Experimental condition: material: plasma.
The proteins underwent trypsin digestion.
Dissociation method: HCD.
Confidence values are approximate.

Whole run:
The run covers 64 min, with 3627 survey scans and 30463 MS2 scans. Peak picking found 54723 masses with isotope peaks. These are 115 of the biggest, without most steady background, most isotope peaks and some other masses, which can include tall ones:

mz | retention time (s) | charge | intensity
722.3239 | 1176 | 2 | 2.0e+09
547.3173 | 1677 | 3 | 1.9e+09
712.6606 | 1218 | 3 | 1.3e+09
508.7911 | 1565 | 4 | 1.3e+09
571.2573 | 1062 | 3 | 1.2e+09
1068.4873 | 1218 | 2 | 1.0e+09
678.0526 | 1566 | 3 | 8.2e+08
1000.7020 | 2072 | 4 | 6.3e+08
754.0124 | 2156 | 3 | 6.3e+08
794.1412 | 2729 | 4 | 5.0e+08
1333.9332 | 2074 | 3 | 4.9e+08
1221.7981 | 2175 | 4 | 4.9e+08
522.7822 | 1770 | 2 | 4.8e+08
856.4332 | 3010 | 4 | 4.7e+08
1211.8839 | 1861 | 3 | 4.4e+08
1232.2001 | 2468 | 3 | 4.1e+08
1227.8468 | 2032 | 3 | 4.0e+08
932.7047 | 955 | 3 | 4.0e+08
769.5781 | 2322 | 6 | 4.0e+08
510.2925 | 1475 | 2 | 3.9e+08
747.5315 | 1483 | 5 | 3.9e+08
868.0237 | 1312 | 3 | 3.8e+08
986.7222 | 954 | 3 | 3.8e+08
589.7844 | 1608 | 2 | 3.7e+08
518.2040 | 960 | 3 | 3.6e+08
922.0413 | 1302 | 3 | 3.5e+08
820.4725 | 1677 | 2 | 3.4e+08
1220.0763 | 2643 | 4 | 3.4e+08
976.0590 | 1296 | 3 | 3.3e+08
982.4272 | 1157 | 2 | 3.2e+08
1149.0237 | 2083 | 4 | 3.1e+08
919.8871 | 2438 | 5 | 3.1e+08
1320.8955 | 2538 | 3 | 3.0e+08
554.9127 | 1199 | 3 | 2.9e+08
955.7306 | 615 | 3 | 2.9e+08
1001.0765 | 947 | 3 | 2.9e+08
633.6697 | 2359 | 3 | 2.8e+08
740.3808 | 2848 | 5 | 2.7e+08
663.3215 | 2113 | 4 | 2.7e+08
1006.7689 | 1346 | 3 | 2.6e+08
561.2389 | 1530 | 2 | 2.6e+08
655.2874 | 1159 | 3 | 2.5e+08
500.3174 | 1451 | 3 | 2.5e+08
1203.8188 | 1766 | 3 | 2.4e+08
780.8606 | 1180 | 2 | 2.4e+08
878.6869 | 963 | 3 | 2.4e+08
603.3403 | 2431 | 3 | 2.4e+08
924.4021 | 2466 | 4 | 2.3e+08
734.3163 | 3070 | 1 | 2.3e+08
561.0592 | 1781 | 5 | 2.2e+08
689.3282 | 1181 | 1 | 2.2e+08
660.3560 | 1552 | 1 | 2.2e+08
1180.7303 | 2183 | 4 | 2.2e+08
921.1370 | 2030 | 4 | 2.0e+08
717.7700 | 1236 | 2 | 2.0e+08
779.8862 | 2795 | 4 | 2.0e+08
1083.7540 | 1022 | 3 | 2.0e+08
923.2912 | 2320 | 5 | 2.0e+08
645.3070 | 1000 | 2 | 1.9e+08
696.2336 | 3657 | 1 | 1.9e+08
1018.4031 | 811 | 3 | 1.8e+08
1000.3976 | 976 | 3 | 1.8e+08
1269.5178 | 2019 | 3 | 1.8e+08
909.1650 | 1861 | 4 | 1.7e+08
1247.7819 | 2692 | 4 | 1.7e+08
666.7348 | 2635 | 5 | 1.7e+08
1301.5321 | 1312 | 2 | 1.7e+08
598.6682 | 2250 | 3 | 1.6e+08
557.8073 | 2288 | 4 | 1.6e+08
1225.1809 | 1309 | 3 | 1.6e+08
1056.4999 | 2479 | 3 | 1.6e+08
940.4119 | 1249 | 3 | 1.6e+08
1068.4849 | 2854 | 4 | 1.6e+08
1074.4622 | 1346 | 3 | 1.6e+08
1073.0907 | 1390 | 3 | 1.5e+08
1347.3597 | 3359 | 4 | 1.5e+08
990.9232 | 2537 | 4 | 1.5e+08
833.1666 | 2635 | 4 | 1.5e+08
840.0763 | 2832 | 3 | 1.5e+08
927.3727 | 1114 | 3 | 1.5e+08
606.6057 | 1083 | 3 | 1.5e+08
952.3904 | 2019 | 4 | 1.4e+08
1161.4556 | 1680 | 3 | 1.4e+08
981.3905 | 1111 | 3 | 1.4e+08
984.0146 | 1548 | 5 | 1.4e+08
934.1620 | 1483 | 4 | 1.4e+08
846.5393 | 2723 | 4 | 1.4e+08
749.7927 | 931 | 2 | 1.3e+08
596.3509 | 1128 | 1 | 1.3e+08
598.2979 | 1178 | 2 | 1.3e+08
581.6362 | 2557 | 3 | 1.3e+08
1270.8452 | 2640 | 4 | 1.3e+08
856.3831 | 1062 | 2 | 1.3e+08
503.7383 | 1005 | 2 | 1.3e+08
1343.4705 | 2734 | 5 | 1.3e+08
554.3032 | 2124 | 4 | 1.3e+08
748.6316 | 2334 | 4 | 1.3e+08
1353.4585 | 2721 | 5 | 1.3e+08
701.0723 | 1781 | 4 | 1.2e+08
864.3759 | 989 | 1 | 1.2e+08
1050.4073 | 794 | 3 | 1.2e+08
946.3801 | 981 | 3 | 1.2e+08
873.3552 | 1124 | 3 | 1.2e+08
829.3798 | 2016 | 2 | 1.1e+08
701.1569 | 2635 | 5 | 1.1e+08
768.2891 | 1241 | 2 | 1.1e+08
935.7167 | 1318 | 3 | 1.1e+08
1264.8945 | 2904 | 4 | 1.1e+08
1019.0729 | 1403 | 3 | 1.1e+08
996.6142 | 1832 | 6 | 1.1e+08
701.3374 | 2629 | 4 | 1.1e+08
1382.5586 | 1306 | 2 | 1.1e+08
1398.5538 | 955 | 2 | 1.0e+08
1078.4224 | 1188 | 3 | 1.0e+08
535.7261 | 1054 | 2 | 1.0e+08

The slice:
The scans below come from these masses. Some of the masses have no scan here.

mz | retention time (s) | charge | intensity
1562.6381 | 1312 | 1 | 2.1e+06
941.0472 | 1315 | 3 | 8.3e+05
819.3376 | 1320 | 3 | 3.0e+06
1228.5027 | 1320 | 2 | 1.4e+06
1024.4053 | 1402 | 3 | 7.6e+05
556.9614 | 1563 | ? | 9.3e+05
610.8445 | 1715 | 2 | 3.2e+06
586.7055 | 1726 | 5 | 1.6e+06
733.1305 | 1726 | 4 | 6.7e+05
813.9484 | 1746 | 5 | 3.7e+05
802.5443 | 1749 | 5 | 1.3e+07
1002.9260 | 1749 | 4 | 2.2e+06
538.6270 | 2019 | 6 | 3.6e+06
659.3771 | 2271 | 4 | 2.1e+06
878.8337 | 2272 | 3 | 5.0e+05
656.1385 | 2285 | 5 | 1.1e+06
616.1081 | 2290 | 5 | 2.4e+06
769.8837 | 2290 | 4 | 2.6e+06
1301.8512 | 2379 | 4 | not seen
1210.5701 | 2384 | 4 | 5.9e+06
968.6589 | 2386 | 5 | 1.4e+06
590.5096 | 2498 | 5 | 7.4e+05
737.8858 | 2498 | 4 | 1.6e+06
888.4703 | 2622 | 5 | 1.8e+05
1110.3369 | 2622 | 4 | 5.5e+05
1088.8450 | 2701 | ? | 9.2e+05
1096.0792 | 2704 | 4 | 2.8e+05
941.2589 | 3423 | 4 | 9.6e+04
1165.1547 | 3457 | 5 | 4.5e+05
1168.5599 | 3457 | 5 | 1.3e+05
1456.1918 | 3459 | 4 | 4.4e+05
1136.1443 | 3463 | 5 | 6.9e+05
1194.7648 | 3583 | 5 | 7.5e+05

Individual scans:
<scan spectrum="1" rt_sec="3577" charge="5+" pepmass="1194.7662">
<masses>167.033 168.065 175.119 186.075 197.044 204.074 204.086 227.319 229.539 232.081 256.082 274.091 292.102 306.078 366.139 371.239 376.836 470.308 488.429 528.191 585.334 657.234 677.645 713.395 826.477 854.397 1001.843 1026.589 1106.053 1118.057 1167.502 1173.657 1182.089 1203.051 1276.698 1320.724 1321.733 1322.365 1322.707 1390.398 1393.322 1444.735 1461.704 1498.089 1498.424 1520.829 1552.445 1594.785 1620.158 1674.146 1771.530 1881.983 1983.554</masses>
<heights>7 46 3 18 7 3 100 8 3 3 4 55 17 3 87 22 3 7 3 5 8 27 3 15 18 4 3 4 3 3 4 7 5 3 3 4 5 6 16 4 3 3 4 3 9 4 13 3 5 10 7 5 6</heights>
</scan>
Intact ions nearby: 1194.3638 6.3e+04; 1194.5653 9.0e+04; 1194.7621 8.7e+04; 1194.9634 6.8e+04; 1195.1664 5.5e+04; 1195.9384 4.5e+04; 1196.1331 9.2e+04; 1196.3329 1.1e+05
Fragment matches: [(175.119, "y1 +R"), (371.239, "y3 +PV"), (470.308, "y4 +V"), (585.334, "y5 +D"), (713.395, "y6 +Q"), (826.477, "y7 +L"), (1026.589, "y9 +TV"), (1173.657, "y10 +F"), (1320.724, "y11 +F"), (1520.829, "y13 +SL"), (854.397, "b8"), (1881.983, "b17-H2O"), (168.065, "ox HexNAc-2H2O"), (186.075, "ox HexNAc-H2O"), (204.086, "ox HexNAc"), (274.091, "ox NeuAc-H2O"), (292.102, "ox NeuAc"), (366.139, "ox HexHexNAc"), (528.191, "ox Hex2HexNAc"), (657.234, "ox HexHexNAcNeuAc"), (1322.365, "Y1 3+"), (1498.089, "Y4 3+"), (1321.733, "y11 iso1"), (1322.707, "Y1 3+ iso1"), (1498.424, "Y4 3+ iso1")]
Suggested sequence: TEVSSNHVLIYLDKVSNQTLSLFFTVLQDVPVR with an N-glycan of about 2206 Da, composition not settled, taking the precursor as the M+2 isotope peak (probable)

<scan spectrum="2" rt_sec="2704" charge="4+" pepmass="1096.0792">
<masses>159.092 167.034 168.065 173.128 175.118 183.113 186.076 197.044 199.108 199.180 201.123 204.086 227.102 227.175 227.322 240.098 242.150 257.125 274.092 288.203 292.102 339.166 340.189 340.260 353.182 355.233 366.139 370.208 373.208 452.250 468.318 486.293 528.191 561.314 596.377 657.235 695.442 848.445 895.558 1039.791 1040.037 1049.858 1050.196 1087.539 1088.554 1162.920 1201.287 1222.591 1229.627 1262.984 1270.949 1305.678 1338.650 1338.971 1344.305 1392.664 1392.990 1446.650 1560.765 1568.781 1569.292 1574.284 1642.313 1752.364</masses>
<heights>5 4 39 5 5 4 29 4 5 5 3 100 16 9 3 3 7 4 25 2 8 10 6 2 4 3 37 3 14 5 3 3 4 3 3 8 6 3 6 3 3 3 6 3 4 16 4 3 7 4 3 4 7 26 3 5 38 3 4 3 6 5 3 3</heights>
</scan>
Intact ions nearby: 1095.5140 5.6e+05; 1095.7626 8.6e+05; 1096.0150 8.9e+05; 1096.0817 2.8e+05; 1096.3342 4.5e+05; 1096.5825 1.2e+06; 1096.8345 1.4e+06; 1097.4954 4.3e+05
Fragment matches: [(373.208, "y3 +PEK"), (486.293, "y4 +L"), (1574.284, "y28 2+"), (1049.858, "y28 3+"), (1162.920, "y31 3+ +PEL"), (1229.627, "y33 3+ +SL"), (227.175, "b2 +LL"), (340.260, "b3 +L"), (468.318, "b4 +Q"), (596.377, "b5 +Q"), (695.442, "b6 +V"), (895.558, "b8 +SL"), (199.180, "a2"), (1050.196, "y28 3+ iso1")]
Suggested sequence: LLLQQVSLPELPGEYSMKVTGEGCVYLQTSLKYNILPEK (probable)

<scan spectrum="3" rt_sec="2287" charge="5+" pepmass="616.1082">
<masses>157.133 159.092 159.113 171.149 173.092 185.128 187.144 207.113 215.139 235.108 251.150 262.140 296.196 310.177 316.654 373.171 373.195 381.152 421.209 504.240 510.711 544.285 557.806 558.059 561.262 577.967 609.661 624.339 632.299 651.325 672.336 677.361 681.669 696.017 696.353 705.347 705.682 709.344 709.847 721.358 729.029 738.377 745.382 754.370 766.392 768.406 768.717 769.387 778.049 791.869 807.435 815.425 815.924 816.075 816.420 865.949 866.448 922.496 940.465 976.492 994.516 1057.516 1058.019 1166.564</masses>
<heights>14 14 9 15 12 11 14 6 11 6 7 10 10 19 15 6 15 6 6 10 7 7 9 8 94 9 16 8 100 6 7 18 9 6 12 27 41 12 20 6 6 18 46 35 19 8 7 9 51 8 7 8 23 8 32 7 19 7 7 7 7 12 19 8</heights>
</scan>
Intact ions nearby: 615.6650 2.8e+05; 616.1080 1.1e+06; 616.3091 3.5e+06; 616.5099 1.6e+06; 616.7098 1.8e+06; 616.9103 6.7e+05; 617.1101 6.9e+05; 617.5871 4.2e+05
Fragment matches: [(262.140, "y2 +DK"), (504.240, "y4 +NQ"), (561.262, "y5 +G"), (632.299, "y6 +A"), (316.654, "y6 2+"), (745.382, "y7 +L"), (373.195, "y7 2+"), (816.420, "y8 +A"), (173.092, "b2 +TA"), (510.711, "b10 2+"), (791.869, "b15 2+"), (940.465, "b18 2+ +LLA"), (681.669, "b19 3+ +Y"), (1057.516, "b20 2+ +A"), (705.347, "b20 3+"), (754.370, "b21 3+ +F"), (1166.564, "b22 2+ +A"), (778.049, "b22 3+"), (373.171, "y3-NH3"), (157.133, "AL-CO internal"), (185.128, "AL internal"), (207.113, "AY-CO internal"), (235.108, "AY internal"), (705.682, "b20 3+ iso1"), (1058.019, "b20 2+ iso1")]
Suggested sequence: TAQEGDHGSHVYTKALLAYAFALAGNQDK (probable)

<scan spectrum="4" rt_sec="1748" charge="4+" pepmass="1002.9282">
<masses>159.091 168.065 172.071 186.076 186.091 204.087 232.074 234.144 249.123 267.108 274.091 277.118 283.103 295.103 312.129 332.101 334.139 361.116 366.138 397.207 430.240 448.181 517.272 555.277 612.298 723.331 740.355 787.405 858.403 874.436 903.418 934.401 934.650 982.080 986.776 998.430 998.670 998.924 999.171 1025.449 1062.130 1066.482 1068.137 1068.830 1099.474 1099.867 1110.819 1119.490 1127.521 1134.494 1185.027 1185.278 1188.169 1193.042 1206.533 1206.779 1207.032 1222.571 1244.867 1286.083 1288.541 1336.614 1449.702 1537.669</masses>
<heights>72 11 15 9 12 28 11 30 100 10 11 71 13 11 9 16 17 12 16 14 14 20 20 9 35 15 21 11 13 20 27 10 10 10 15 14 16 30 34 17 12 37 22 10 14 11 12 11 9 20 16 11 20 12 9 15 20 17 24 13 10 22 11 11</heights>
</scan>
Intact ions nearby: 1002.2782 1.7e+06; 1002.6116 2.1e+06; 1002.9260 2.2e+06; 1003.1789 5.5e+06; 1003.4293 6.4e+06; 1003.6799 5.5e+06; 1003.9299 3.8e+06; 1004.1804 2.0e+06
Fragment matches: [(234.144, "y2 +SK"), (397.207, "y3 +Y"), (555.277, "y5 +GT"), (612.298, "y6 +G"), (740.355, "y7 +Q"), (903.418, "y8 +Y"), (1066.482, "y9 +Y"), (1222.571, "y11 +GV"), (1336.614, "y12 +N"), (1449.702, "y13 +L"), (1127.521, "y20 2+"), (1193.042, "y21 2+ +M"), (1286.083, "y22 2+ +W"), (986.776, "y26 3+"), (1110.819, "y29 3+ +EQD"), (1134.494, "y30 3+ +A"), (1244.867, "y33 3+ +GNC[Carbamidomethyl]"), (277.118, "b2 +FE"), (334.139, "b3 +G"), (448.181, "b4 +N"), (723.331, "y7-NH3"), (249.123, "a2"), (998.430, "p-H2O 4+"), (998.670, "p-NH3 4+"), (172.071, "GN internal"), (232.074, "C[Carbamidomethyl]A internal"), (332.101, "GNC[Carbamidomethyl] internal"), (361.116, "C[Carbamidomethyl]AE internal"), (159.091, "immonium W"), (998.924, "p-NH3 4+ iso1"), (999.171, "p-NH3 4+ iso2")]
Suggested sequence: FEGNC[Carbamidomethyl]AEQDGSGWWMNKC[Carbamidomethyl]HAGHLNGVYYQGGTYSK (confident)

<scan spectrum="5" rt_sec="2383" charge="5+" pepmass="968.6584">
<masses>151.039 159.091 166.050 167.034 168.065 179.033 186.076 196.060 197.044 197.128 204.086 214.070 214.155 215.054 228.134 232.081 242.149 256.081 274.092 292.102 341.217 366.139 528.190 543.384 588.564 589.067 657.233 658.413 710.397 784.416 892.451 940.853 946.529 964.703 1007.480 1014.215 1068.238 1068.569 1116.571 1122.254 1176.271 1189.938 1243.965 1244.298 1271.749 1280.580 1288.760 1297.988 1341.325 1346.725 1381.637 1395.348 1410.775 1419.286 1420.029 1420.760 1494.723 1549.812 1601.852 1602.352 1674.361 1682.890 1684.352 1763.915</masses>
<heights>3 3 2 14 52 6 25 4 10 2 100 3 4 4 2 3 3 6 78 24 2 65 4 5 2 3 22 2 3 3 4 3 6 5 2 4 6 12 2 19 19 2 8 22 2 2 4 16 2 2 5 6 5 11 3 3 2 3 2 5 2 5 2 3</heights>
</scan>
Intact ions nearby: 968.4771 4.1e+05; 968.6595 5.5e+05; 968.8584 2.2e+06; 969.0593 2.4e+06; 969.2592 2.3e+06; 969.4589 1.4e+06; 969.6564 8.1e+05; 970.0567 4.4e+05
Fragment matches: [(543.384, "y5"), (658.413, "y6 +D"), (1346.725, "y12"), (242.149, "b2 +QL"), (341.217, "b3 +V"), (1288.760, "b11"), (214.155, "a2"), (168.065, "ox HexNAc-2H2O"), (186.076, "ox HexNAc-H2O"), (204.086, "ox HexNAc"), (274.092, "ox NeuAc-H2O"), (292.102, "ox NeuAc"), (366.139, "ox HexHexNAc"), (528.190, "ox Hex2HexNAc"), (657.233, "ox HexHexNAcNeuAc"), (946.529, "Y1 3+"), (1014.215, "Y2 3+"), (1068.238, "Y3 3+"), (1122.254, "Y4 3+"), (1176.271, "Y5 3+"), (1419.286, "Y1 2+"), (1601.852, "Y3 2+"), (228.134, "QV internal"), (1068.569, "Y3 3+ iso1"), (1602.352, "Y3 2+ iso1")]
Suggested sequence: QLVEIEKVVLHPN[Glycan:HexNAc4Hex5NeuAc2]YSQVDIGLIK (probable)

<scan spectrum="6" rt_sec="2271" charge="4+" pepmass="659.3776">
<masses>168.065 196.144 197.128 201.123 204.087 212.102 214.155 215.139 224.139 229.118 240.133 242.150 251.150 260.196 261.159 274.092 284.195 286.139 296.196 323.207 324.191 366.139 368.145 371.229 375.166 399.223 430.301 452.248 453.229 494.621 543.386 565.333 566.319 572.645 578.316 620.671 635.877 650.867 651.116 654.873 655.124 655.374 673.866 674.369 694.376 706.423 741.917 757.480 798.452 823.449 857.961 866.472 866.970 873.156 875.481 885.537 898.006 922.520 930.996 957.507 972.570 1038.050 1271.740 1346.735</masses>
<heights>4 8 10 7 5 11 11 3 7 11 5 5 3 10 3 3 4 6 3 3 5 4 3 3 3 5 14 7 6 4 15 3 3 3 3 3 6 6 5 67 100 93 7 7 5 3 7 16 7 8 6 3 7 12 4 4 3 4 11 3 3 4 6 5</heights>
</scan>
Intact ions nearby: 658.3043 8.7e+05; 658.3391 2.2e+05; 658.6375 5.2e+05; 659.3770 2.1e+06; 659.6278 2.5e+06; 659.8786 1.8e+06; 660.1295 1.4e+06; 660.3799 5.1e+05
Fragment matches: [(260.196, "y2 +IK"), (430.301, "y4 +GL"), (543.386, "y5 +I"), (757.480, "y7 +VD"), (885.537, "y8 +Q"), (972.570, "y9 +S"), (1346.735, "y12 +PNY"), (673.866, "y12 2+"), (898.006, "y16 2+"), (798.452, "y21 3+"), (242.150, "b2 +QL"), (875.481, "b15 2+"), (224.139, "b2-H2O"), (323.207, "b3-H2O"), (324.191, "b3-NH3"), (452.248, "b4-H2O"), (453.229, "b4-NH3"), (565.333, "b5-H2O"), (566.319, "b5-NH3"), (694.376, "b6-H2O"), (823.449, "b7-NH3"), (922.520, "b8-NH3"), (1271.740, "b11-NH3"), (635.877, "b11-H2O 2+"), (741.917, "b13-NH3 2+"), (866.472, "b15-H2O 2+"), (866.970, "b15-NH3 2+"), (930.996, "b16-NH3 2+"), (1038.050, "b18-NH3 2+"), (214.155, "a2"), (654.873, "p-H2O 4+"), (655.124, "p-NH3 4+"), (201.123, "VE-CO internal"), (212.102, "PN internal"), (229.118, "VE internal"), (251.150, "LH internal"), (284.195, "IGL internal"), (286.139, "DIG internal"), (371.229, "IEK internal"), (375.166, "PNY internal"), (399.223, "DIGL internal"), (655.374, "p-NH3 4+ iso1"), (674.369, "y12 2+ iso1")]
Suggested sequence: QLVEIEKVVLHPNYSQVDIGLIK (probable)

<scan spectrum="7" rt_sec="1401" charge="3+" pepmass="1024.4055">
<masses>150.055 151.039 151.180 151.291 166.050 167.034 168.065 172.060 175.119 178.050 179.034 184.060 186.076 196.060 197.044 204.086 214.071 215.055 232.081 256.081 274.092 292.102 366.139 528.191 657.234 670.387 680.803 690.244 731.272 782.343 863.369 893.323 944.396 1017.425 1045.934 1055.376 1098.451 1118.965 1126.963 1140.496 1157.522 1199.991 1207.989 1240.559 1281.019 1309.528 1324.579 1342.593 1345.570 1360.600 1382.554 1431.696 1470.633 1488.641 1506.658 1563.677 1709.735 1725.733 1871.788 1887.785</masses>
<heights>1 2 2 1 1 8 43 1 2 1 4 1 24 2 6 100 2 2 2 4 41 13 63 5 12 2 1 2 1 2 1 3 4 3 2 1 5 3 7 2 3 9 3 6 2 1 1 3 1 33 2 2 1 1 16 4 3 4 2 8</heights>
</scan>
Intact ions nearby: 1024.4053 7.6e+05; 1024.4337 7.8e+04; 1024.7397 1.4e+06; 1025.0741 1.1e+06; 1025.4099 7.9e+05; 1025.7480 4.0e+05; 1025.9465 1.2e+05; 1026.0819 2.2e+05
Fragment matches: none made
Suggested sequence: unassigned

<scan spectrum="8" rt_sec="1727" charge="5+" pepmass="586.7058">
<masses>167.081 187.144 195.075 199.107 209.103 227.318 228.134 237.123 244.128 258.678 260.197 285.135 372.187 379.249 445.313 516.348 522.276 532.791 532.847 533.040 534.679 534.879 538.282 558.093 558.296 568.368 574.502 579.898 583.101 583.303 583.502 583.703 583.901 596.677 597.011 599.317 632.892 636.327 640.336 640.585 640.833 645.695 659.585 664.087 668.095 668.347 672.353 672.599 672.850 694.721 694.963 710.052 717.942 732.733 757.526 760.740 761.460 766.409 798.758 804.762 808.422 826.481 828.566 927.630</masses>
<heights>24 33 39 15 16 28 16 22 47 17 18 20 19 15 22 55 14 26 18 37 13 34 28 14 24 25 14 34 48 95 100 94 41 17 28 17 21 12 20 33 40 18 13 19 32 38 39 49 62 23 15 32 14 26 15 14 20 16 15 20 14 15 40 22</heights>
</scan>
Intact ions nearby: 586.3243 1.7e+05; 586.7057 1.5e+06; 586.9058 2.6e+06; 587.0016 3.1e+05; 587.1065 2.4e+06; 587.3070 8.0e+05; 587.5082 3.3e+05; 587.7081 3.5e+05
Fragment matches: [(260.197, "y2 +LK"), (445.313, "y4 +GK"), (516.348, "y5 +A"), (258.678, "y5 2+"), (757.526, "y7 +LK"), (828.566, "y8 +A"), (927.630, "y9 +V"), (532.847, "y10 2+ +H"), (568.368, "y11 2+ +A"), (379.249, "y11 3+"), (632.892, "y12 2+ +E"), (717.942, "y14 2+ +GL"), (761.460, "y15 2+ +S"), (596.677, "y17 3+ +HE"), (645.695, "y18 3+ +F"), (694.721, "y19 3+ +F"), (732.733, "y20 3+ +N"), (766.409, "y21 3+ +T"), (244.128, "b3 +SGV"), (372.187, "b4 +Q"), (583.101, "p-H2O 5+"), (583.303, "p-NH3 5+"), (583.502, "p-NH3 5+ iso1"), (583.703, "p-NH3 5+ iso2"), (583.901, "p-NH3 5+ iso3"), (597.011, "y17 3+ iso1")]
Suggested sequence: SGVQM[Oxidation]NTNFFHESGLEAHVALKAGKLK (confident)

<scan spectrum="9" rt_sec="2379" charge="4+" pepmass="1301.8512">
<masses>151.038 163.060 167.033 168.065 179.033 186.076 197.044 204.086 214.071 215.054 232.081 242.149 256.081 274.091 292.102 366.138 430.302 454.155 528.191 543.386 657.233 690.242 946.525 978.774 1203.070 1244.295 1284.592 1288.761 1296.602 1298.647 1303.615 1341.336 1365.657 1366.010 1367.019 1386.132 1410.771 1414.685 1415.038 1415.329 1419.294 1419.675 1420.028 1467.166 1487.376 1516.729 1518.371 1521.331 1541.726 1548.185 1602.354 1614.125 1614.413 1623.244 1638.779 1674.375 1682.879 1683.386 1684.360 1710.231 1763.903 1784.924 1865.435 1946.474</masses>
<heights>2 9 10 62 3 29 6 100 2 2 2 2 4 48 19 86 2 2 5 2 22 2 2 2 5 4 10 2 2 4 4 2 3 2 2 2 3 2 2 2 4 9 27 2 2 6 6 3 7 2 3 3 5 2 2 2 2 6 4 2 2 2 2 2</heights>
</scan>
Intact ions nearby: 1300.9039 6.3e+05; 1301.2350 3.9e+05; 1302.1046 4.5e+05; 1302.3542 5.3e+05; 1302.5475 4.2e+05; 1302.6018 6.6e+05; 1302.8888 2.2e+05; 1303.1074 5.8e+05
Fragment matches: none made
Suggested sequence: no reliable match

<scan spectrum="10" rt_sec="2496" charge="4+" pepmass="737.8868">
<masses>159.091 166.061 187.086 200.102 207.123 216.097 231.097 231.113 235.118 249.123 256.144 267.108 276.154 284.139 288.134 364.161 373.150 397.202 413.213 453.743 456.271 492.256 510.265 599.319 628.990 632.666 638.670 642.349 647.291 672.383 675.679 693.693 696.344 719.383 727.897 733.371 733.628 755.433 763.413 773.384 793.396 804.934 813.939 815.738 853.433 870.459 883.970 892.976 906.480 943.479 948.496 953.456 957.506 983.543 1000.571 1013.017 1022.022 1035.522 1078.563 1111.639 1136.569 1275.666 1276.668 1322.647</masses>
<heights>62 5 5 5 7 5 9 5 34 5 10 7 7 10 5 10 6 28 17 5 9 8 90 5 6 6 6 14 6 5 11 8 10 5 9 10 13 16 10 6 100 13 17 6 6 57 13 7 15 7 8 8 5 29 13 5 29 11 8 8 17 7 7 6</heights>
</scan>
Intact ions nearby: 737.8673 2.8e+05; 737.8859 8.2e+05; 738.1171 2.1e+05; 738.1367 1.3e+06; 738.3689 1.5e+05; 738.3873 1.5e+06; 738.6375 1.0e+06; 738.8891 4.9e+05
Fragment matches: [(276.154, "y2 +EK"), (413.213, "y3 +H"), (510.265, "y4 +P"), (696.344, "y5 +W"), (793.396, "y6 +P"), (397.202, "y6 2+"), (906.480, "y7 +L"), (453.743, "y7 2+"), (1035.522, "y8 +E"), (1136.569, "y9 +T"), (1322.647, "y10 +W"), (693.693, "y18 3+"), (456.271, "b3 +RLW"), (642.349, "b4 +W"), (755.433, "b5 +L"), (870.459, "b6 +D"), (983.543, "b7 +L"), (1111.639, "b8 +K"), (727.897, "b12 2+"), (763.413, "b13 2+ +A"), (813.939, "b14 2+ +T"), (957.506, "b16 2+ +WT"), (638.670, "b16 3+"), (1022.022, "b17 2+ +E"), (1078.563, "b18 2+ +L"), (719.383, "b18 3+"), (492.256, "y4-H2O"), (853.433, "b6-NH3"), (804.934, "b14-H2O 2+"), (948.496, "b16-H2O 2+"), (1013.017, "b17-H2O 2+"), (733.628, "p-NH3 4+"), (200.102, "AQ internal"), (207.123, "PH-CO internal"), (216.097, "SGA internal"), (231.097, "TE internal"), (235.118, "PH internal"), (256.144, "PW-CO internal"), (267.108, "HE internal"), (284.139, "PW internal"), (288.134, "TW internal"), (364.161, "PHE internal"), (647.291, "PWPHE internal"), (159.091, "immonium W")]
Suggested sequence: RLWWLDLKSGAQATWTELPWPHEK (confident)

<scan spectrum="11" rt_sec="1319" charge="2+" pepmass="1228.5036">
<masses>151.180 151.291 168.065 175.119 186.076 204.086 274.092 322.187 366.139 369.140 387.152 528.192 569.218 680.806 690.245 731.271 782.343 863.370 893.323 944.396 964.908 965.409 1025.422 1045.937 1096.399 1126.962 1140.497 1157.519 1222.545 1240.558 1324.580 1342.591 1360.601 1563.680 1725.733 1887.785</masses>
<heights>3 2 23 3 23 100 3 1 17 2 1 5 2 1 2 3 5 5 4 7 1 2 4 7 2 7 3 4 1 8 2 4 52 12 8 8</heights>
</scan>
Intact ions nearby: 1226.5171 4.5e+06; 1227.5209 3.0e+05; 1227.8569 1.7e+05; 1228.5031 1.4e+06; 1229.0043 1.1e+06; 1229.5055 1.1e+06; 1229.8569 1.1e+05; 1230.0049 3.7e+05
Fragment matches: [(175.119, "y1 +R"), (322.187, "y2 +F"), (387.152, "b3 +EEQ"), (369.140, "b3-H2O"), (965.409, "b8-H2O"), (168.065, "ox HexNAc-2H2O"), (186.076, "ox HexNAc-H2O"), (204.086, "ox HexNAc"), (366.139, "ox HexHexNAc"), (528.192, "ox Hex2HexNAc"), (680.806, "Y1 2+"), (782.343, "Y2 2+"), (863.370, "Y3 2+"), (944.396, "Y4 2+"), (1025.422, "Y5 2+"), (1157.519, "Y0"), (1360.601, "Y1"), (1563.680, "Y2"), (1725.733, "Y3"), (1887.785, "Y4")]
Suggested sequence: EEQFN[Glycan:HexNAc4Hex3]STFR (probable)

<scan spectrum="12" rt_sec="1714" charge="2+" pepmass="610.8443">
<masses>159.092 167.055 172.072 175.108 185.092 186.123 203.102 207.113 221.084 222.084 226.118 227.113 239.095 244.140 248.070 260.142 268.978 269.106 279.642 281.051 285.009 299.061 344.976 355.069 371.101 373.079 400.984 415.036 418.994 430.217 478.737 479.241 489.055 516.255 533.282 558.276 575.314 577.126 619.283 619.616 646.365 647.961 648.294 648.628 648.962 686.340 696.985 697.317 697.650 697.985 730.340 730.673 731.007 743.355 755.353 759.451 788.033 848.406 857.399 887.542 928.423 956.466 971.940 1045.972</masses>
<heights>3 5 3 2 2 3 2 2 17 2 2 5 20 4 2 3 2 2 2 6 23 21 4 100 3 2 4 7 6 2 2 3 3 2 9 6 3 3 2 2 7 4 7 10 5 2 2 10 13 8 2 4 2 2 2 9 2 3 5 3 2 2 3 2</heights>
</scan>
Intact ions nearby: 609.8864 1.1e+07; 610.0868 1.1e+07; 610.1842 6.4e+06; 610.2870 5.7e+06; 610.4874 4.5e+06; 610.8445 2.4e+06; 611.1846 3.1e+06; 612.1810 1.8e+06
Fragment matches: [(533.282, "y4"), (646.365, "y5 +I"), (759.451, "y6 +I"), (887.542, "y7 +K"), (203.102, "b2 +TT"), (575.314, "b5 +MKI"), (516.255, "y4-NH3"), (185.092, "b2-H2O"), (175.108, "a2")]
Suggested sequence: TTMKIIPFNR (probable)
Apparently also in the isolation window: SRWQQGNVFSC[Carbamidomethyl]SVMHEALHNHYTQK, charge 5, m/z 609.69; its peaks: b2 244.140, b3 430.217, b4 558.276, b5 686.340, b6 743.355, b7 857.399, b8 956.466

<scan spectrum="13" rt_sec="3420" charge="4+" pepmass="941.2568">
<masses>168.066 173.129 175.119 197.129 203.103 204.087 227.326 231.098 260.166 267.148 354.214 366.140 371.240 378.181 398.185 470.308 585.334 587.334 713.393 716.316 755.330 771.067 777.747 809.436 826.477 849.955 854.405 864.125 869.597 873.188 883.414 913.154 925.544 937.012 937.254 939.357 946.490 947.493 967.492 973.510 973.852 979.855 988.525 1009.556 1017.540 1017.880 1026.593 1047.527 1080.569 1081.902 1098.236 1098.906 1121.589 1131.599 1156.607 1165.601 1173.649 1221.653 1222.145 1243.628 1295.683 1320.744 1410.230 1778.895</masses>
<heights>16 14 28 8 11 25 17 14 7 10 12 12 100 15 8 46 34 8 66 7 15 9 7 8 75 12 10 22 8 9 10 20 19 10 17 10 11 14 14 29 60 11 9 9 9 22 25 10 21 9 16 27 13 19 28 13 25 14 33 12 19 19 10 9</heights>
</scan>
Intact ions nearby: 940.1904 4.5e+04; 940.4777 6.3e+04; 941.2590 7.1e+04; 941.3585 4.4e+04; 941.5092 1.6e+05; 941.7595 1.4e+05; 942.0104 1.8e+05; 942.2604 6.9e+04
Fragment matches: [(175.119, "y1 +R"), (371.240, "y3 +PV"), (470.308, "y4 +V"), (585.334, "y5 +D"), (713.393, "y6 +Q"), (826.477, "y7 +L"), (925.544, "y8 +V"), (1026.593, "y9 +T"), (1173.649, "y10 +F"), (587.334, "y10 2+"), (1320.744, "y11 +F"), (231.098, "b2 +TE"), (755.330, "b7"), (854.405, "b8 +V"), (967.492, "b9 +L"), (1080.569, "b10 +I"), (1243.628, "b11 +Y"), (849.955, "b15 2+"), (1121.589, "b20 2+"), (1221.653, "b22 2+ +SL"), (946.490, "b25 3+ +FFT"), (1098.236, "b29 3+"), (354.214, "y3-NH3"), (1009.556, "y9-NH3"), (1410.230, "b25-H2O 2+"), (203.103, "a2"), (937.012, "p-NH3 4+"), (197.129, "VP internal"), (1222.145, "b22 2+ iso1")]
Suggested sequence: TEVSSNHVLIYLDKVSNQTLSLFFTVLQDVPVR (confident)

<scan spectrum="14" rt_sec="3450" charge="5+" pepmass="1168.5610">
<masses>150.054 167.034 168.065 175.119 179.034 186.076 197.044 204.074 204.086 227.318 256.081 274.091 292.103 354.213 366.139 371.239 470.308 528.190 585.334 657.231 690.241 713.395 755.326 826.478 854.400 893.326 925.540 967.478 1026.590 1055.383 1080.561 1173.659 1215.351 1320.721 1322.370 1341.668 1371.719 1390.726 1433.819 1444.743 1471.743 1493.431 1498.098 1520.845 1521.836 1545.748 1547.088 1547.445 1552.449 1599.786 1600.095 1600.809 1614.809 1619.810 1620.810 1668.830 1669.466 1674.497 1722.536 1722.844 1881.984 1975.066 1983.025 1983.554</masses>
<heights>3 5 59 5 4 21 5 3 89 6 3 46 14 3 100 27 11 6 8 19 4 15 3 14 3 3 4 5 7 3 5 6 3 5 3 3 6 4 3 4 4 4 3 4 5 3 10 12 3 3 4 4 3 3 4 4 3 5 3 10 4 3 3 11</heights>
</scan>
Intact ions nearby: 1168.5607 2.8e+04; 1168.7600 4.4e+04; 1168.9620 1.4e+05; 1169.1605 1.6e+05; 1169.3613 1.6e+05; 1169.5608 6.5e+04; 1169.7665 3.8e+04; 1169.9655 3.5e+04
Fragment matches: [(175.119, "y1 +R"), (371.239, "y3 +PV"), (470.308, "y4 +V"), (585.334, "y5 +D"), (713.395, "y6 +Q"), (826.478, "y7 +L"), (925.540, "y8 +V"), (1026.590, "y9 +T"), (1173.659, "y10 +F"), (1320.721, "y11 +F"), (1433.819, "y12 +L"), (1520.845, "y13 +S"), (755.326, "b7"), (854.400, "b8 +V"), (967.478, "b9 +L"), (1080.561, "b10 +I"), (1471.743, "b13 +YLD"), (354.213, "y3-NH3"), (1881.984, "b17-H2O"), (168.065, "ox HexNAc-2H2O"), (186.076, "ox HexNAc-H2O"), (204.086, "ox HexNAc"), (274.091, "ox NeuAc-H2O"), (292.103, "ox NeuAc"), (366.139, "ox HexHexNAc"), (528.190, "ox Hex2HexNAc"), (657.231, "ox HexHexNAcNeuAc"), (1322.370, "Y1 3+"), (1498.098, "Y4 3+"), (1983.025, "Y1 2+"), (1521.836, "y13 iso1")]
Suggested sequence: TEVSSNHVLIYLDKVSN[Glycan:HexNAc4Hex6NeuAc1]QTLSLFFTVLQDVPVR picked at isotope +1 (probable)

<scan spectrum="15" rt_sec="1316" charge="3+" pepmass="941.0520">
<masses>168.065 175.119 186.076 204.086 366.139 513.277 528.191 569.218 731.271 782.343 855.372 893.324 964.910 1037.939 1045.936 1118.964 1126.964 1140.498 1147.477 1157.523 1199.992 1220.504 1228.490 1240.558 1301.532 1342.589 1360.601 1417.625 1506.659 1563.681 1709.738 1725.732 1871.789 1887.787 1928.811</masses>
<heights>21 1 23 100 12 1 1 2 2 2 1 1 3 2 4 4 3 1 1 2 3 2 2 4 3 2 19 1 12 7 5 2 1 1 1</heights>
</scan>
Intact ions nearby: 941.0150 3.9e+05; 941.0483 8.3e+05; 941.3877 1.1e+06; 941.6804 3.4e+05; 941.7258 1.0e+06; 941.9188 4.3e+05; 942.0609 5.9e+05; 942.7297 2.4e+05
Fragment matches: none made
Suggested sequence: unidentified

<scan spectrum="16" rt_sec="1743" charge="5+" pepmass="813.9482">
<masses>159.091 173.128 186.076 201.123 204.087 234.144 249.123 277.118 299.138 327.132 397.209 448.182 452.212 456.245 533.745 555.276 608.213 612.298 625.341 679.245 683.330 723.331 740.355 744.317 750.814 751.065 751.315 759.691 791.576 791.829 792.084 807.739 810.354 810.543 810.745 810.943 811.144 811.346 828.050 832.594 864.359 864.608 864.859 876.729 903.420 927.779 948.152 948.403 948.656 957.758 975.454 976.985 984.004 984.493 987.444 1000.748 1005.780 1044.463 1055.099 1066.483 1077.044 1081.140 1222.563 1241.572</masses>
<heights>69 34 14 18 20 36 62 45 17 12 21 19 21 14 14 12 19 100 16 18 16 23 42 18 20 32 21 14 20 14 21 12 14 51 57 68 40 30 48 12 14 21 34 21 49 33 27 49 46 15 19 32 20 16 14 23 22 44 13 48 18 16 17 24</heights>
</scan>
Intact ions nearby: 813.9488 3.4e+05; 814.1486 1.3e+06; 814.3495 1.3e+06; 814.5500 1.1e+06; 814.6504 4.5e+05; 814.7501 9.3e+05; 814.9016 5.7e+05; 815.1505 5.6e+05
Fragment matches: [(234.144, "y2 +SK"), (397.209, "y3 +Y"), (555.276, "y5 +GT"), (612.298, "y6 +G"), (740.355, "y7 +Q"), (903.420, "y8 +Y"), (452.212, "y8 2+"), (1066.483, "y9 +Y"), (533.745, "y9 2+"), (1222.563, "y11 +GV"), (876.729, "y22 3+"), (957.758, "y24 3+ +GW"), (1005.780, "y26 3+ +GS"), (277.118, "b2 +FE"), (448.182, "b4 +GN"), (608.213, "b5 +C[Carbamidomethyl]"), (679.245, "b6 +A"), (1000.748, "b26 3+"), (1055.099, "b27 3+ +Y"), (723.331, "y7-NH3"), (249.123, "a2"), (810.543, "p-NH3 5+"), (299.138, "YY-CO internal"), (327.132, "YY internal"), (159.091, "immonium W"), (810.745, "p-NH3 5+ iso1"), (810.943, "p-NH3 5+ iso2"), (811.144, "p-NH3 5+ iso3")]
Suggested sequence: FEGNC[Carbamidomethyl]AEQDGSGWWMNKC[Carbamidomethyl]HAGH[Carbamidomethyl]LNGVYYQGGTYSK (unlikely); FEGNC[Carbamidomethyl]AEQDGSGWWMNKC[Carbamidomethyl]H[Carbamidomethyl]AGHLNGVYYQGGTYSK (unlikely); FEGNC[Carbamidomethyl]AEQDGSGWWMNK[Carbamidomethyl]C[Carbamidomethyl]HAGHLNGVYYQGGTYSK (unlikely)
The fragments leave the site open.

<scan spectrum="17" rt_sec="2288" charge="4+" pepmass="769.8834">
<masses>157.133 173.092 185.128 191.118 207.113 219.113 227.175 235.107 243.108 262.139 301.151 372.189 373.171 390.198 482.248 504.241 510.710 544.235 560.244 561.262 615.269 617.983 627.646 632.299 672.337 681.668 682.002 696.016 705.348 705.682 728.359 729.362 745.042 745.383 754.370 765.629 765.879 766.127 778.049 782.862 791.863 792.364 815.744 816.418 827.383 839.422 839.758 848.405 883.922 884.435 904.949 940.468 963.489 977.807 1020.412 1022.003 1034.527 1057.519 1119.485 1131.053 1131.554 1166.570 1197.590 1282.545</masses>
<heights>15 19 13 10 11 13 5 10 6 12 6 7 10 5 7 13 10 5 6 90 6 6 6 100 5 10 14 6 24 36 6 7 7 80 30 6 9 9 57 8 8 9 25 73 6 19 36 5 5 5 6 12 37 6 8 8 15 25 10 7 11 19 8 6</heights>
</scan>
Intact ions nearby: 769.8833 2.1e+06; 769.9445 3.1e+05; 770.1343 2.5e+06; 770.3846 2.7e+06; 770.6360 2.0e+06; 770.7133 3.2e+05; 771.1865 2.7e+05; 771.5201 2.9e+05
Same neutral mass as scan 3, in a different charge state and at about the same time. The peaks in common include scan 3's b22 2+, b22 3+, y2, y4, y5, y6, y7 and y8.
Fragment matches: [(262.139, "y2 +DK"), (390.198, "y3 +Q"), (504.241, "y4 +N"), (561.262, "y5 +G"), (632.299, "y6 +A"), (745.383, "y7 +L"), (816.418, "y8 +A"), (963.489, "y9 +F"), (482.248, "y9 2+"), (1034.527, "y10 +A"), (1197.590, "y11 +Y"), (173.092, "b2 +TA"), (301.151, "b3 +Q"), (1020.412, "b10"), (510.710, "b10 2+"), (1119.485, "b11 +V"), (560.244, "b11 2+"), (1282.545, "b12 +Y"), (791.863, "b15 2+ +TKA"), (848.405, "b16 2+ +L"), (904.949, "b17 2+ +L"), (940.468, "b18 2+ +A"), (1022.003, "b19 2+ +Y"), (681.668, "b19 3+"), (1057.519, "b20 2+ +A"), (705.348, "b20 3+"), (1131.053, "b21 2+ +F"), (754.370, "b21 3+"), (1166.570, "b22 2+ +A"), (778.049, "b22 3+"), (815.744, "b23 3+ +L"), (839.422, "b24 3+ +A"), (372.189, "y3-H2O"), (373.171, "y3-NH3"), (544.235, "y5-NH3"), (615.269, "y6-NH3"), (728.359, "y7-NH3"), (782.862, "b15-H2O 2+"), (765.629, "p-NH3 4+"), (157.133, "AL-CO internal"), (185.128, "AL internal"), (191.118, "AF-CO internal"), (207.113, "AY-CO internal"), (219.113, "AF internal"), (227.175, "LL internal"), (235.107, "AY internal"), (243.108, "NQ internal"), (682.002, "b19 3+ iso1"), (705.682, "b20 3+ iso1"), (765.879, "p-NH3 4+ iso1"), (766.127, "p-NH3 4+ iso2"), (792.364, "b15 2+ iso1"), (839.758, "b24 3+ iso1"), (1131.554, "b21 2+ iso1")]
Suggested sequence: TAQEGDHGSHVYTKALLAYAFALAGNQDK (confident)

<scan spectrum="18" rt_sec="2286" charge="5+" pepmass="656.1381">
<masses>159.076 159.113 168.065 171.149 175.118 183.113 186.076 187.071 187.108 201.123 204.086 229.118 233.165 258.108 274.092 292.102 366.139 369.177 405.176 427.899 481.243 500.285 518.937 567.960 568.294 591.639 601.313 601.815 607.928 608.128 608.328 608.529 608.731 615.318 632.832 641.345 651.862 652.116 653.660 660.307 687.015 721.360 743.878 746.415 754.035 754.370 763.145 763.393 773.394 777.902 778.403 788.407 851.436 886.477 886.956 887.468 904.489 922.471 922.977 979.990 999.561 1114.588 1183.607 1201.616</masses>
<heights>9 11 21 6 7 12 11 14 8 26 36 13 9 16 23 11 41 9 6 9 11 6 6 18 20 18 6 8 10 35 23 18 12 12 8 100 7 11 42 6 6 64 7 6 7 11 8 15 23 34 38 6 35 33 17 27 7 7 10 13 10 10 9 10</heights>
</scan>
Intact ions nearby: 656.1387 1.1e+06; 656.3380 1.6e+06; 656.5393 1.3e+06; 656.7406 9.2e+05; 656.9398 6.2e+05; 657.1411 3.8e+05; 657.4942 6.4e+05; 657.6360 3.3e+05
Fragment matches: [(175.118, "y1 +R"), (641.345, "y12 2+"), (427.899, "y12 3+"), (721.360, "y13 2+ +C[Carbamidomethyl]"), (481.243, "y13 3+"), (777.902, "y14 2+ +I"), (518.937, "y14 3+"), (851.436, "y15 2+ +F"), (567.960, "y15 3+"), (886.956, "y16 2+ +A"), (591.639, "y16 3+"), (922.471, "y17 2+ +A"), (615.318, "y17 3+"), (979.990, "y18 2+ +D"), (653.660, "y18 3+"), (754.035, "y21 3+ +DSV"), (229.118, "b2 +EV"), (904.489, "b9"), (788.407, "b16 2+"), (632.832, "y12-NH3 2+"), (369.177, "b4-H2O"), (660.307, "b7-H2O"), (773.394, "b8-H2O"), (886.477, "b9-H2O"), (999.561, "b10-H2O"), (500.285, "b10-H2O 2+"), (1114.588, "b11-H2O"), (1201.616, "b12-H2O"), (601.313, "b12-H2O 2+"), (743.878, "b15-H2O 2+"), (201.123, "a2"), (159.076, "GT internal"), (159.113, "SV-CO internal"), (187.071, "DA internal"), (187.108, "SV internal"), (258.108, "DAA internal"), (405.176, "DAAF internal"), (568.294, "y15 3+ iso1"), (601.815, "b12-H2O 2+ iso1"), (754.370, "y21 3+ iso1"), (778.403, "y14 2+ iso1"), (922.977, "y17 2+ iso1")]
Suggested sequence: EVGTPHGIILDSVDAAFIC[Carbamidomethyl]PGSSRLHIMAGR (probable)

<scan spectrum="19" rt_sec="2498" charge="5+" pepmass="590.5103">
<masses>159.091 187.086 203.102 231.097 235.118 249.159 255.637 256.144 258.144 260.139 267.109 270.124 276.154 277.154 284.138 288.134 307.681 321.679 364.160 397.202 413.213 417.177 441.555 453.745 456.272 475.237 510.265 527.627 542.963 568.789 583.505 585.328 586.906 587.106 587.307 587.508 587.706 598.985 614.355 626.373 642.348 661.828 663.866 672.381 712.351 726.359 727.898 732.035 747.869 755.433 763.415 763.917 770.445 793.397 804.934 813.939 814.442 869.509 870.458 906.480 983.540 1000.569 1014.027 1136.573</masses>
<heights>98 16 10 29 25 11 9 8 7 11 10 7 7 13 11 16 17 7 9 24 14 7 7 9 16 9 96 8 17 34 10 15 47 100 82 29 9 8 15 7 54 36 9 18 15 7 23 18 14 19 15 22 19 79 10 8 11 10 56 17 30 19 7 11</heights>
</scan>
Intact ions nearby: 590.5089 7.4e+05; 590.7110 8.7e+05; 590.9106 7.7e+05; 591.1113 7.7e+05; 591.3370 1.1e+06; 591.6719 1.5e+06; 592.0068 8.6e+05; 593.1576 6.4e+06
Same neutral mass as scan 10, in a different charge state and at about the same time. The peaks in common include scan 10's y2, y3, y4, y6, y6 2+, y7, y7 2+ and y9.
Fragment matches: [(276.154, "y2 +EK"), (413.213, "y3 +H"), (510.265, "y4 +P"), (255.637, "y4 2+"), (793.397, "y6 +PW"), (397.202, "y6 2+"), (906.480, "y7 +L"), (453.745, "y7 2+"), (1136.573, "y9 +TE"), (568.789, "y9 2+"), (661.828, "y10 2+ +W"), (441.555, "y10 3+"), (712.351, "y11 2+ +T"), (475.237, "y11 3+"), (747.869, "y12 2+ +A"), (732.035, "y19 3+"), (456.272, "b3 +RLW"), (642.348, "b4 +W"), (321.679, "b4 2+"), (755.433, "b5 +L"), (870.458, "b6 +D"), (983.540, "b7 +L"), (663.866, "b11 2+"), (727.898, "b12 2+ +Q"), (763.415, "b13 2+ +A"), (813.939, "b14 2+ +T"), (542.963, "b14 3+"), (258.144, "y2-H2O"), (804.934, "b14-H2O 2+"), (614.355, "a4"), (586.906, "p-H2O 5+"), (587.106, "p-NH3 5+"), (203.102, "TE-CO internal"), (231.097, "TE internal"), (235.118, "PH internal"), (256.144, "PW-CO internal"), (260.139, "TW-CO internal"), (267.109, "HE internal"), (270.124, "TW-H2O internal"), (284.138, "PW internal"), (288.134, "TW internal"), (364.160, "PHE internal"), (417.177, "WTE internal"), (159.091, "immonium W"), (587.307, "p-NH3 5+ iso1"), (587.508, "p-NH3 5+ iso2"), (587.706, "p-NH3 5+ iso3"), (763.917, "b13 2+ iso1"), (814.442, "b14 2+ iso1")]
Suggested sequence: RLWWLDLKSGAQATWTELPWPHEK (confident)

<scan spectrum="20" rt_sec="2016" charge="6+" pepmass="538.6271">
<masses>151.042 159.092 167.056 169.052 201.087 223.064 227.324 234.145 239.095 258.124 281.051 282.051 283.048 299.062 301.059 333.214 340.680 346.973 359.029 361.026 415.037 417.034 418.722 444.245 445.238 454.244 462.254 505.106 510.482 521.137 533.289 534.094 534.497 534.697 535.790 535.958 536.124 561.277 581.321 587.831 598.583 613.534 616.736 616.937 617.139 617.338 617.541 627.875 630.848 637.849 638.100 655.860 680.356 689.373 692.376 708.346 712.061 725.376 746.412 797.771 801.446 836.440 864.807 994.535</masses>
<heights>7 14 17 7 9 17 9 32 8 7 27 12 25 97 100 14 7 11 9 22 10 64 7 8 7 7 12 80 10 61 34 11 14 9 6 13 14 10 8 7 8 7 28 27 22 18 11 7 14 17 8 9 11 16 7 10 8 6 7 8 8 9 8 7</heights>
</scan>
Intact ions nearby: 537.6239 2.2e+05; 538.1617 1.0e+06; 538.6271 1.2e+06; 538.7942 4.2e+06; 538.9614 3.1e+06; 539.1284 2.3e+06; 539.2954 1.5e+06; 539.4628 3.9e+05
Fragment matches: [(462.254, "y3 +MRR"), (617.338, "y15 3+"), (797.771, "y21 3+"), (201.087, "b2 +AE"), (836.440, "b7"), (445.238, "y3-NH3"), (535.790, "p-NH3 6+"), (535.958, "p-NH3 6+ iso1"), (536.124, "p-NH3 6+ iso2")]
Suggested sequence: AEYFLVLAVLNSGTNPIIYTLTNKEMRR (possible)

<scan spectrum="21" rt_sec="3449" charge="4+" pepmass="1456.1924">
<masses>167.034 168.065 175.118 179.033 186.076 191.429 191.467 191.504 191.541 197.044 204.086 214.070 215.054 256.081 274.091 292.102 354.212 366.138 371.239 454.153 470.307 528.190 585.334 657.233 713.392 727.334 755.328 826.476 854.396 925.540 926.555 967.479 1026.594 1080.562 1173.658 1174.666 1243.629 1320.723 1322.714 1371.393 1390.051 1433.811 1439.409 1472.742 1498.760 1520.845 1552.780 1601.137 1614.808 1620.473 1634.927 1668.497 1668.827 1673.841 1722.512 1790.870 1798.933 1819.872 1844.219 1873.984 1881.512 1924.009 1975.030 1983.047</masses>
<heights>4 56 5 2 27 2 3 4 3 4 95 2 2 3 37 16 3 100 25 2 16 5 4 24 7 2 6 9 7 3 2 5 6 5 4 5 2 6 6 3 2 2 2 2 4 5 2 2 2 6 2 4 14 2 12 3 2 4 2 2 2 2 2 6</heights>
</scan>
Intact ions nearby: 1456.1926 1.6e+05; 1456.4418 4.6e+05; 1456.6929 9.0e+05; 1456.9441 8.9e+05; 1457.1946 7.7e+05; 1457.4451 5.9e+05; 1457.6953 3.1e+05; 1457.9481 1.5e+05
Fragment matches: [(175.118, "y1 +R"), (371.239, "y3 +PV"), (470.307, "y4 +V"), (585.334, "y5 +D"), (713.392, "y6 +Q"), (826.476, "y7 +L"), (925.540, "y8 +V"), (1026.594, "y9 +T"), (1173.658, "y10 +F"), (1320.723, "y11 +F"), (1433.811, "y12 +L"), (1520.845, "y13 +S"), (755.328, "b7"), (854.396, "b8 +V"), (967.479, "b9 +L"), (1080.562, "b10 +I"), (1243.629, "b11 +Y"), (354.212, "y3-NH3"), (727.334, "a7"), (168.065, "ox HexNAc-2H2O"), (186.076, "ox HexNAc-H2O"), (204.086, "ox HexNAc"), (274.091, "ox NeuAc-H2O"), (292.102, "ox NeuAc"), (366.138, "ox HexHexNAc"), (528.190, "ox Hex2HexNAc"), (657.233, "ox HexHexNAcNeuAc"), (1390.051, "Y2 3+"), (1881.512, "Y0 2+"), (1983.047, "Y1 2+"), (1174.666, "y10 iso1")]
Suggested sequence: TEVSSNHVLIYLDKVSN[Glycan:HexNAc4Hex5Fuc1NeuAc1]QTLSLFFTVLQDVPVR (probable)

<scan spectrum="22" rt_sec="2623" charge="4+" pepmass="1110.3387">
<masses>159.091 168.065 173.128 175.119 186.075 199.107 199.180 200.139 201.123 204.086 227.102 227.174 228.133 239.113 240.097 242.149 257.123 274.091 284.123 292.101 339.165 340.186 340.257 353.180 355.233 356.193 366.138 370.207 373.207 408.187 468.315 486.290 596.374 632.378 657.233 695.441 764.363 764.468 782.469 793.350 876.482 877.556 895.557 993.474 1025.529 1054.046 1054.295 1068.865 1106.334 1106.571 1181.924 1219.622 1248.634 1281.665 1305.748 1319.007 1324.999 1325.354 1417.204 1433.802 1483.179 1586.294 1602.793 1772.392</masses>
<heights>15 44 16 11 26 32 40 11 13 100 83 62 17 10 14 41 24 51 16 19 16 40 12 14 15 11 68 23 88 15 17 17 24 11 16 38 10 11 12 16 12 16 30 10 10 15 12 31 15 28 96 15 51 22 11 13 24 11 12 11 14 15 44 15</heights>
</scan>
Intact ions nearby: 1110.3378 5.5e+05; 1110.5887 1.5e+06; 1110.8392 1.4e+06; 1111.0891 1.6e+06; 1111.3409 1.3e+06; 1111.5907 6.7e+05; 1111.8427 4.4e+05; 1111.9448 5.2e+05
Relative to scan 2, the neutral mass is about 57.04 Da heavier. The peaks in common include scan 2's b2, b3, b4, b5, b6, b8, y3 and y4. Moved by the same mass, divided by the ion's charge: that scan's y28 2+ to 1602.793, y28 3+ to 1068.865, y31 3+ to 1181.924, y33 3+ to 1248.634.
Fragment matches: [(373.207, "y3 +PEK"), (486.290, "y4 +L"), (876.482, "y7 +YNI"), (1305.748, "y11"), (1433.802, "y12 +Q"), (1106.571, "y19 2+"), (1602.793, "y28 2+"), (1068.865, "y28 3+"), (1772.392, "y31 2+ +PEL"), (1181.924, "y31 3+"), (1219.622, "y32 3+ +L"), (1248.634, "y33 3+ +S"), (1281.665, "y34 3+ +V"), (227.174, "b2 +LL"), (340.257, "b3 +L"), (468.315, "b4 +Q"), (596.374, "b5 +Q"), (695.441, "b6 +V"), (782.469, "b7 +S"), (895.557, "b8 +L"), (764.468, "b7-H2O"), (877.556, "b8-H2O"), (199.180, "a2"), (173.128, "SL-CO internal"), (199.107, "PE-CO internal"), (200.139, "QV-CO internal"), (201.123, "SL internal"), (227.102, "PE internal"), (228.133, "QV internal"), (242.149, "LQ internal"), (257.123, "QQ internal"), (284.123, "PGE internal"), (340.186, "LPE internal"), (355.233, "LLQ internal"), (356.193, "QQV internal"), (370.207, "LQQ internal")]
Suggested sequence: LLLQQVSLPELPGEYSMKVTGEGC[Carbamidomethyl]VYLQTSLKYNILPEK (probable)

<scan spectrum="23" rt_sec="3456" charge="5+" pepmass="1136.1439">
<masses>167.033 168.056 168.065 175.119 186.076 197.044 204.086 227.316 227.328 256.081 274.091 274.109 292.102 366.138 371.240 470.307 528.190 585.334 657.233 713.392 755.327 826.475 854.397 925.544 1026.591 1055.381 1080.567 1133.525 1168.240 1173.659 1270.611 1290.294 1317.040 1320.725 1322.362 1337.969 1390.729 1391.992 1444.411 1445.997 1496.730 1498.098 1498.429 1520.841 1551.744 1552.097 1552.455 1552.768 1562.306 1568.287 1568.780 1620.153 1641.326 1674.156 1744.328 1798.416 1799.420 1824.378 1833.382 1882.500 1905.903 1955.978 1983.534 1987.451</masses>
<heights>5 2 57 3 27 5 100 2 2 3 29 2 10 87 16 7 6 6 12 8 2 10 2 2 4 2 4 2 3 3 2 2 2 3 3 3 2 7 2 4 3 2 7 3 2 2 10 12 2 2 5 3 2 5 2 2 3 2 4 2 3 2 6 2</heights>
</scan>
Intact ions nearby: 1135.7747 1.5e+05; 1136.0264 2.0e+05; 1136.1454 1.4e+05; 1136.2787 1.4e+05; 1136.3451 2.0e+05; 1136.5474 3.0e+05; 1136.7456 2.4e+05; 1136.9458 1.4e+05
Fragment matches: [(175.119, "y1 +R"), (371.240, "y3 +PV"), (470.307, "y4 +V"), (585.334, "y5 +D"), (713.392, "y6 +Q"), (826.475, "y7 +L"), (925.544, "y8 +V"), (1026.591, "y9 +T"), (1173.659, "y10 +F"), (1320.725, "y11 +F"), (1520.841, "y13 +SL"), (755.327, "b7"), (854.397, "b8 +V"), (1080.567, "b10 +LI"), (168.065, "ox HexNAc-2H2O"), (186.076, "ox HexNAc-H2O"), (204.086, "ox HexNAc"), (274.091, "ox NeuAc-H2O"), (292.102, "ox NeuAc"), (366.138, "ox HexHexNAc"), (528.190, "ox Hex2HexNAc"), (657.233, "ox HexHexNAcNeuAc"), (1322.362, "Y1 3+"), (1498.098, "Y4 3+"), (1552.097, "Y5 3+"), (1498.429, "Y4 3+ iso1")]
Suggested sequence: TEVSSNHVLIYLDKVSN[Glycan:HexNAc4Hex5NeuAc1]QTLSLFFTVLQDVPVR picked at isotope +1 (probable)

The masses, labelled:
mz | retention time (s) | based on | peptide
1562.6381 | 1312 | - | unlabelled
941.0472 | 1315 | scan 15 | unlabelled
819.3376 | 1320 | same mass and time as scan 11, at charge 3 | EEQFN[Glycan:HexNAc4Hex3]STFR
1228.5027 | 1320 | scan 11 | EEQFN[Glycan:HexNAc4Hex3]STFR
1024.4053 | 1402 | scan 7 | unlabelled
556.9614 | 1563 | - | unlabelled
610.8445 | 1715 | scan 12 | TTMKIIPFNR
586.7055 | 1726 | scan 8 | SGVQM[Oxidation]NTNFFHESGLEAHVALKAGKLK
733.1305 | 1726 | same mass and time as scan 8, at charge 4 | SGVQM[Oxidation]NTNFFHESGLEAHVALKAGKLK
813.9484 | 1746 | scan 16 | FEGNC[Carbamidomethyl]AEQDGSGWWMNKC[Carbamidomethyl]HAGH[Carbamidomethyl]LNGVYYQGGTYSK (only a guess)
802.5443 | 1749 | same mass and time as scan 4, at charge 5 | FEGNC[Carbamidomethyl]AEQDGSGWWMNKC[Carbamidomethyl]HAGHLNGVYYQGGTYSK
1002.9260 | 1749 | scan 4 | FEGNC[Carbamidomethyl]AEQDGSGWWMNKC[Carbamidomethyl]HAGHLNGVYYQGGTYSK
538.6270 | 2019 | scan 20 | AEYFLVLAVLNSGTNPIIYTLTNKEMRR (uncertain)
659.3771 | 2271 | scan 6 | QLVEIEKVVLHPNYSQVDIGLIK
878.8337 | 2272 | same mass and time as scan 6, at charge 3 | QLVEIEKVVLHPNYSQVDIGLIK
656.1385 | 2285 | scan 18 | EVGTPHGIILDSVDAAFIC[Carbamidomethyl]PGSSRLHIMAGR
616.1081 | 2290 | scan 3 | TAQEGDHGSHVYTKALLAYAFALAGNQDK
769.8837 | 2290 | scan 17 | TAQEGDHGSHVYTKALLAYAFALAGNQDK
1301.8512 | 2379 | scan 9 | unlabelled
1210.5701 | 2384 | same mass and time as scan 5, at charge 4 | QLVEIEKVVLHPN[Glycan:HexNAc4Hex5NeuAc2]YSQVDIGLIK
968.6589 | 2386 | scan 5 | QLVEIEKVVLHPN[Glycan:HexNAc4Hex5NeuAc2]YSQVDIGLIK
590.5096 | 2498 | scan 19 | RLWWLDLKSGAQATWTELPWPHEK
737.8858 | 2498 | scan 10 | RLWWLDLKSGAQATWTELPWPHEK
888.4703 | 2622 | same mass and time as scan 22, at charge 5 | LLLQQVSLPELPGEYSMKVTGEGC[Carbamidomethyl]VYLQTSLKYNILPEK
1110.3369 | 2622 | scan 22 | LLLQQVSLPELPGEYSMKVTGEGC[Carbamidomethyl]VYLQTSLKYNILPEK
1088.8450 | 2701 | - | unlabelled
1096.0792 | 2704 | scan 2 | LLLQQVSLPELPGEYSMKVTGEGCVYLQTSLKYNILPEK
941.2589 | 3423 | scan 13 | TEVSSNHVLIYLDKVSNQTLSLFFTVLQDVPVR
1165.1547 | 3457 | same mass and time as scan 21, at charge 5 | TEVSSNHVLIYLDKVSN[Glycan:HexNAc4Hex5Fuc1NeuAc1]QTLSLFFTVLQDVPVR
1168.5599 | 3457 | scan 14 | TEVSSNHVLIYLDKVSN[Glycan:HexNAc4Hex6NeuAc1]QTLSLFFTVLQDVPVR picked at isotope +1
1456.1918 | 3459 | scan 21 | TEVSSNHVLIYLDKVSN[Glycan:HexNAc4Hex5Fuc1NeuAc1]QTLSLFFTVLQDVPVR
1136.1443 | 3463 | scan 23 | TEVSSNHVLIYLDKVSN[Glycan:HexNAc4Hex5NeuAc1]QTLSLFFTVLQDVPVR picked at isotope +1
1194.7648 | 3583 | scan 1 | TEVSSNHVLIYLDKVSNQTLSLFFTVLQDVPVR carrying about 2206 Da of N-glycan of unsettled composition, taking the precursor as the M+2 isotope peak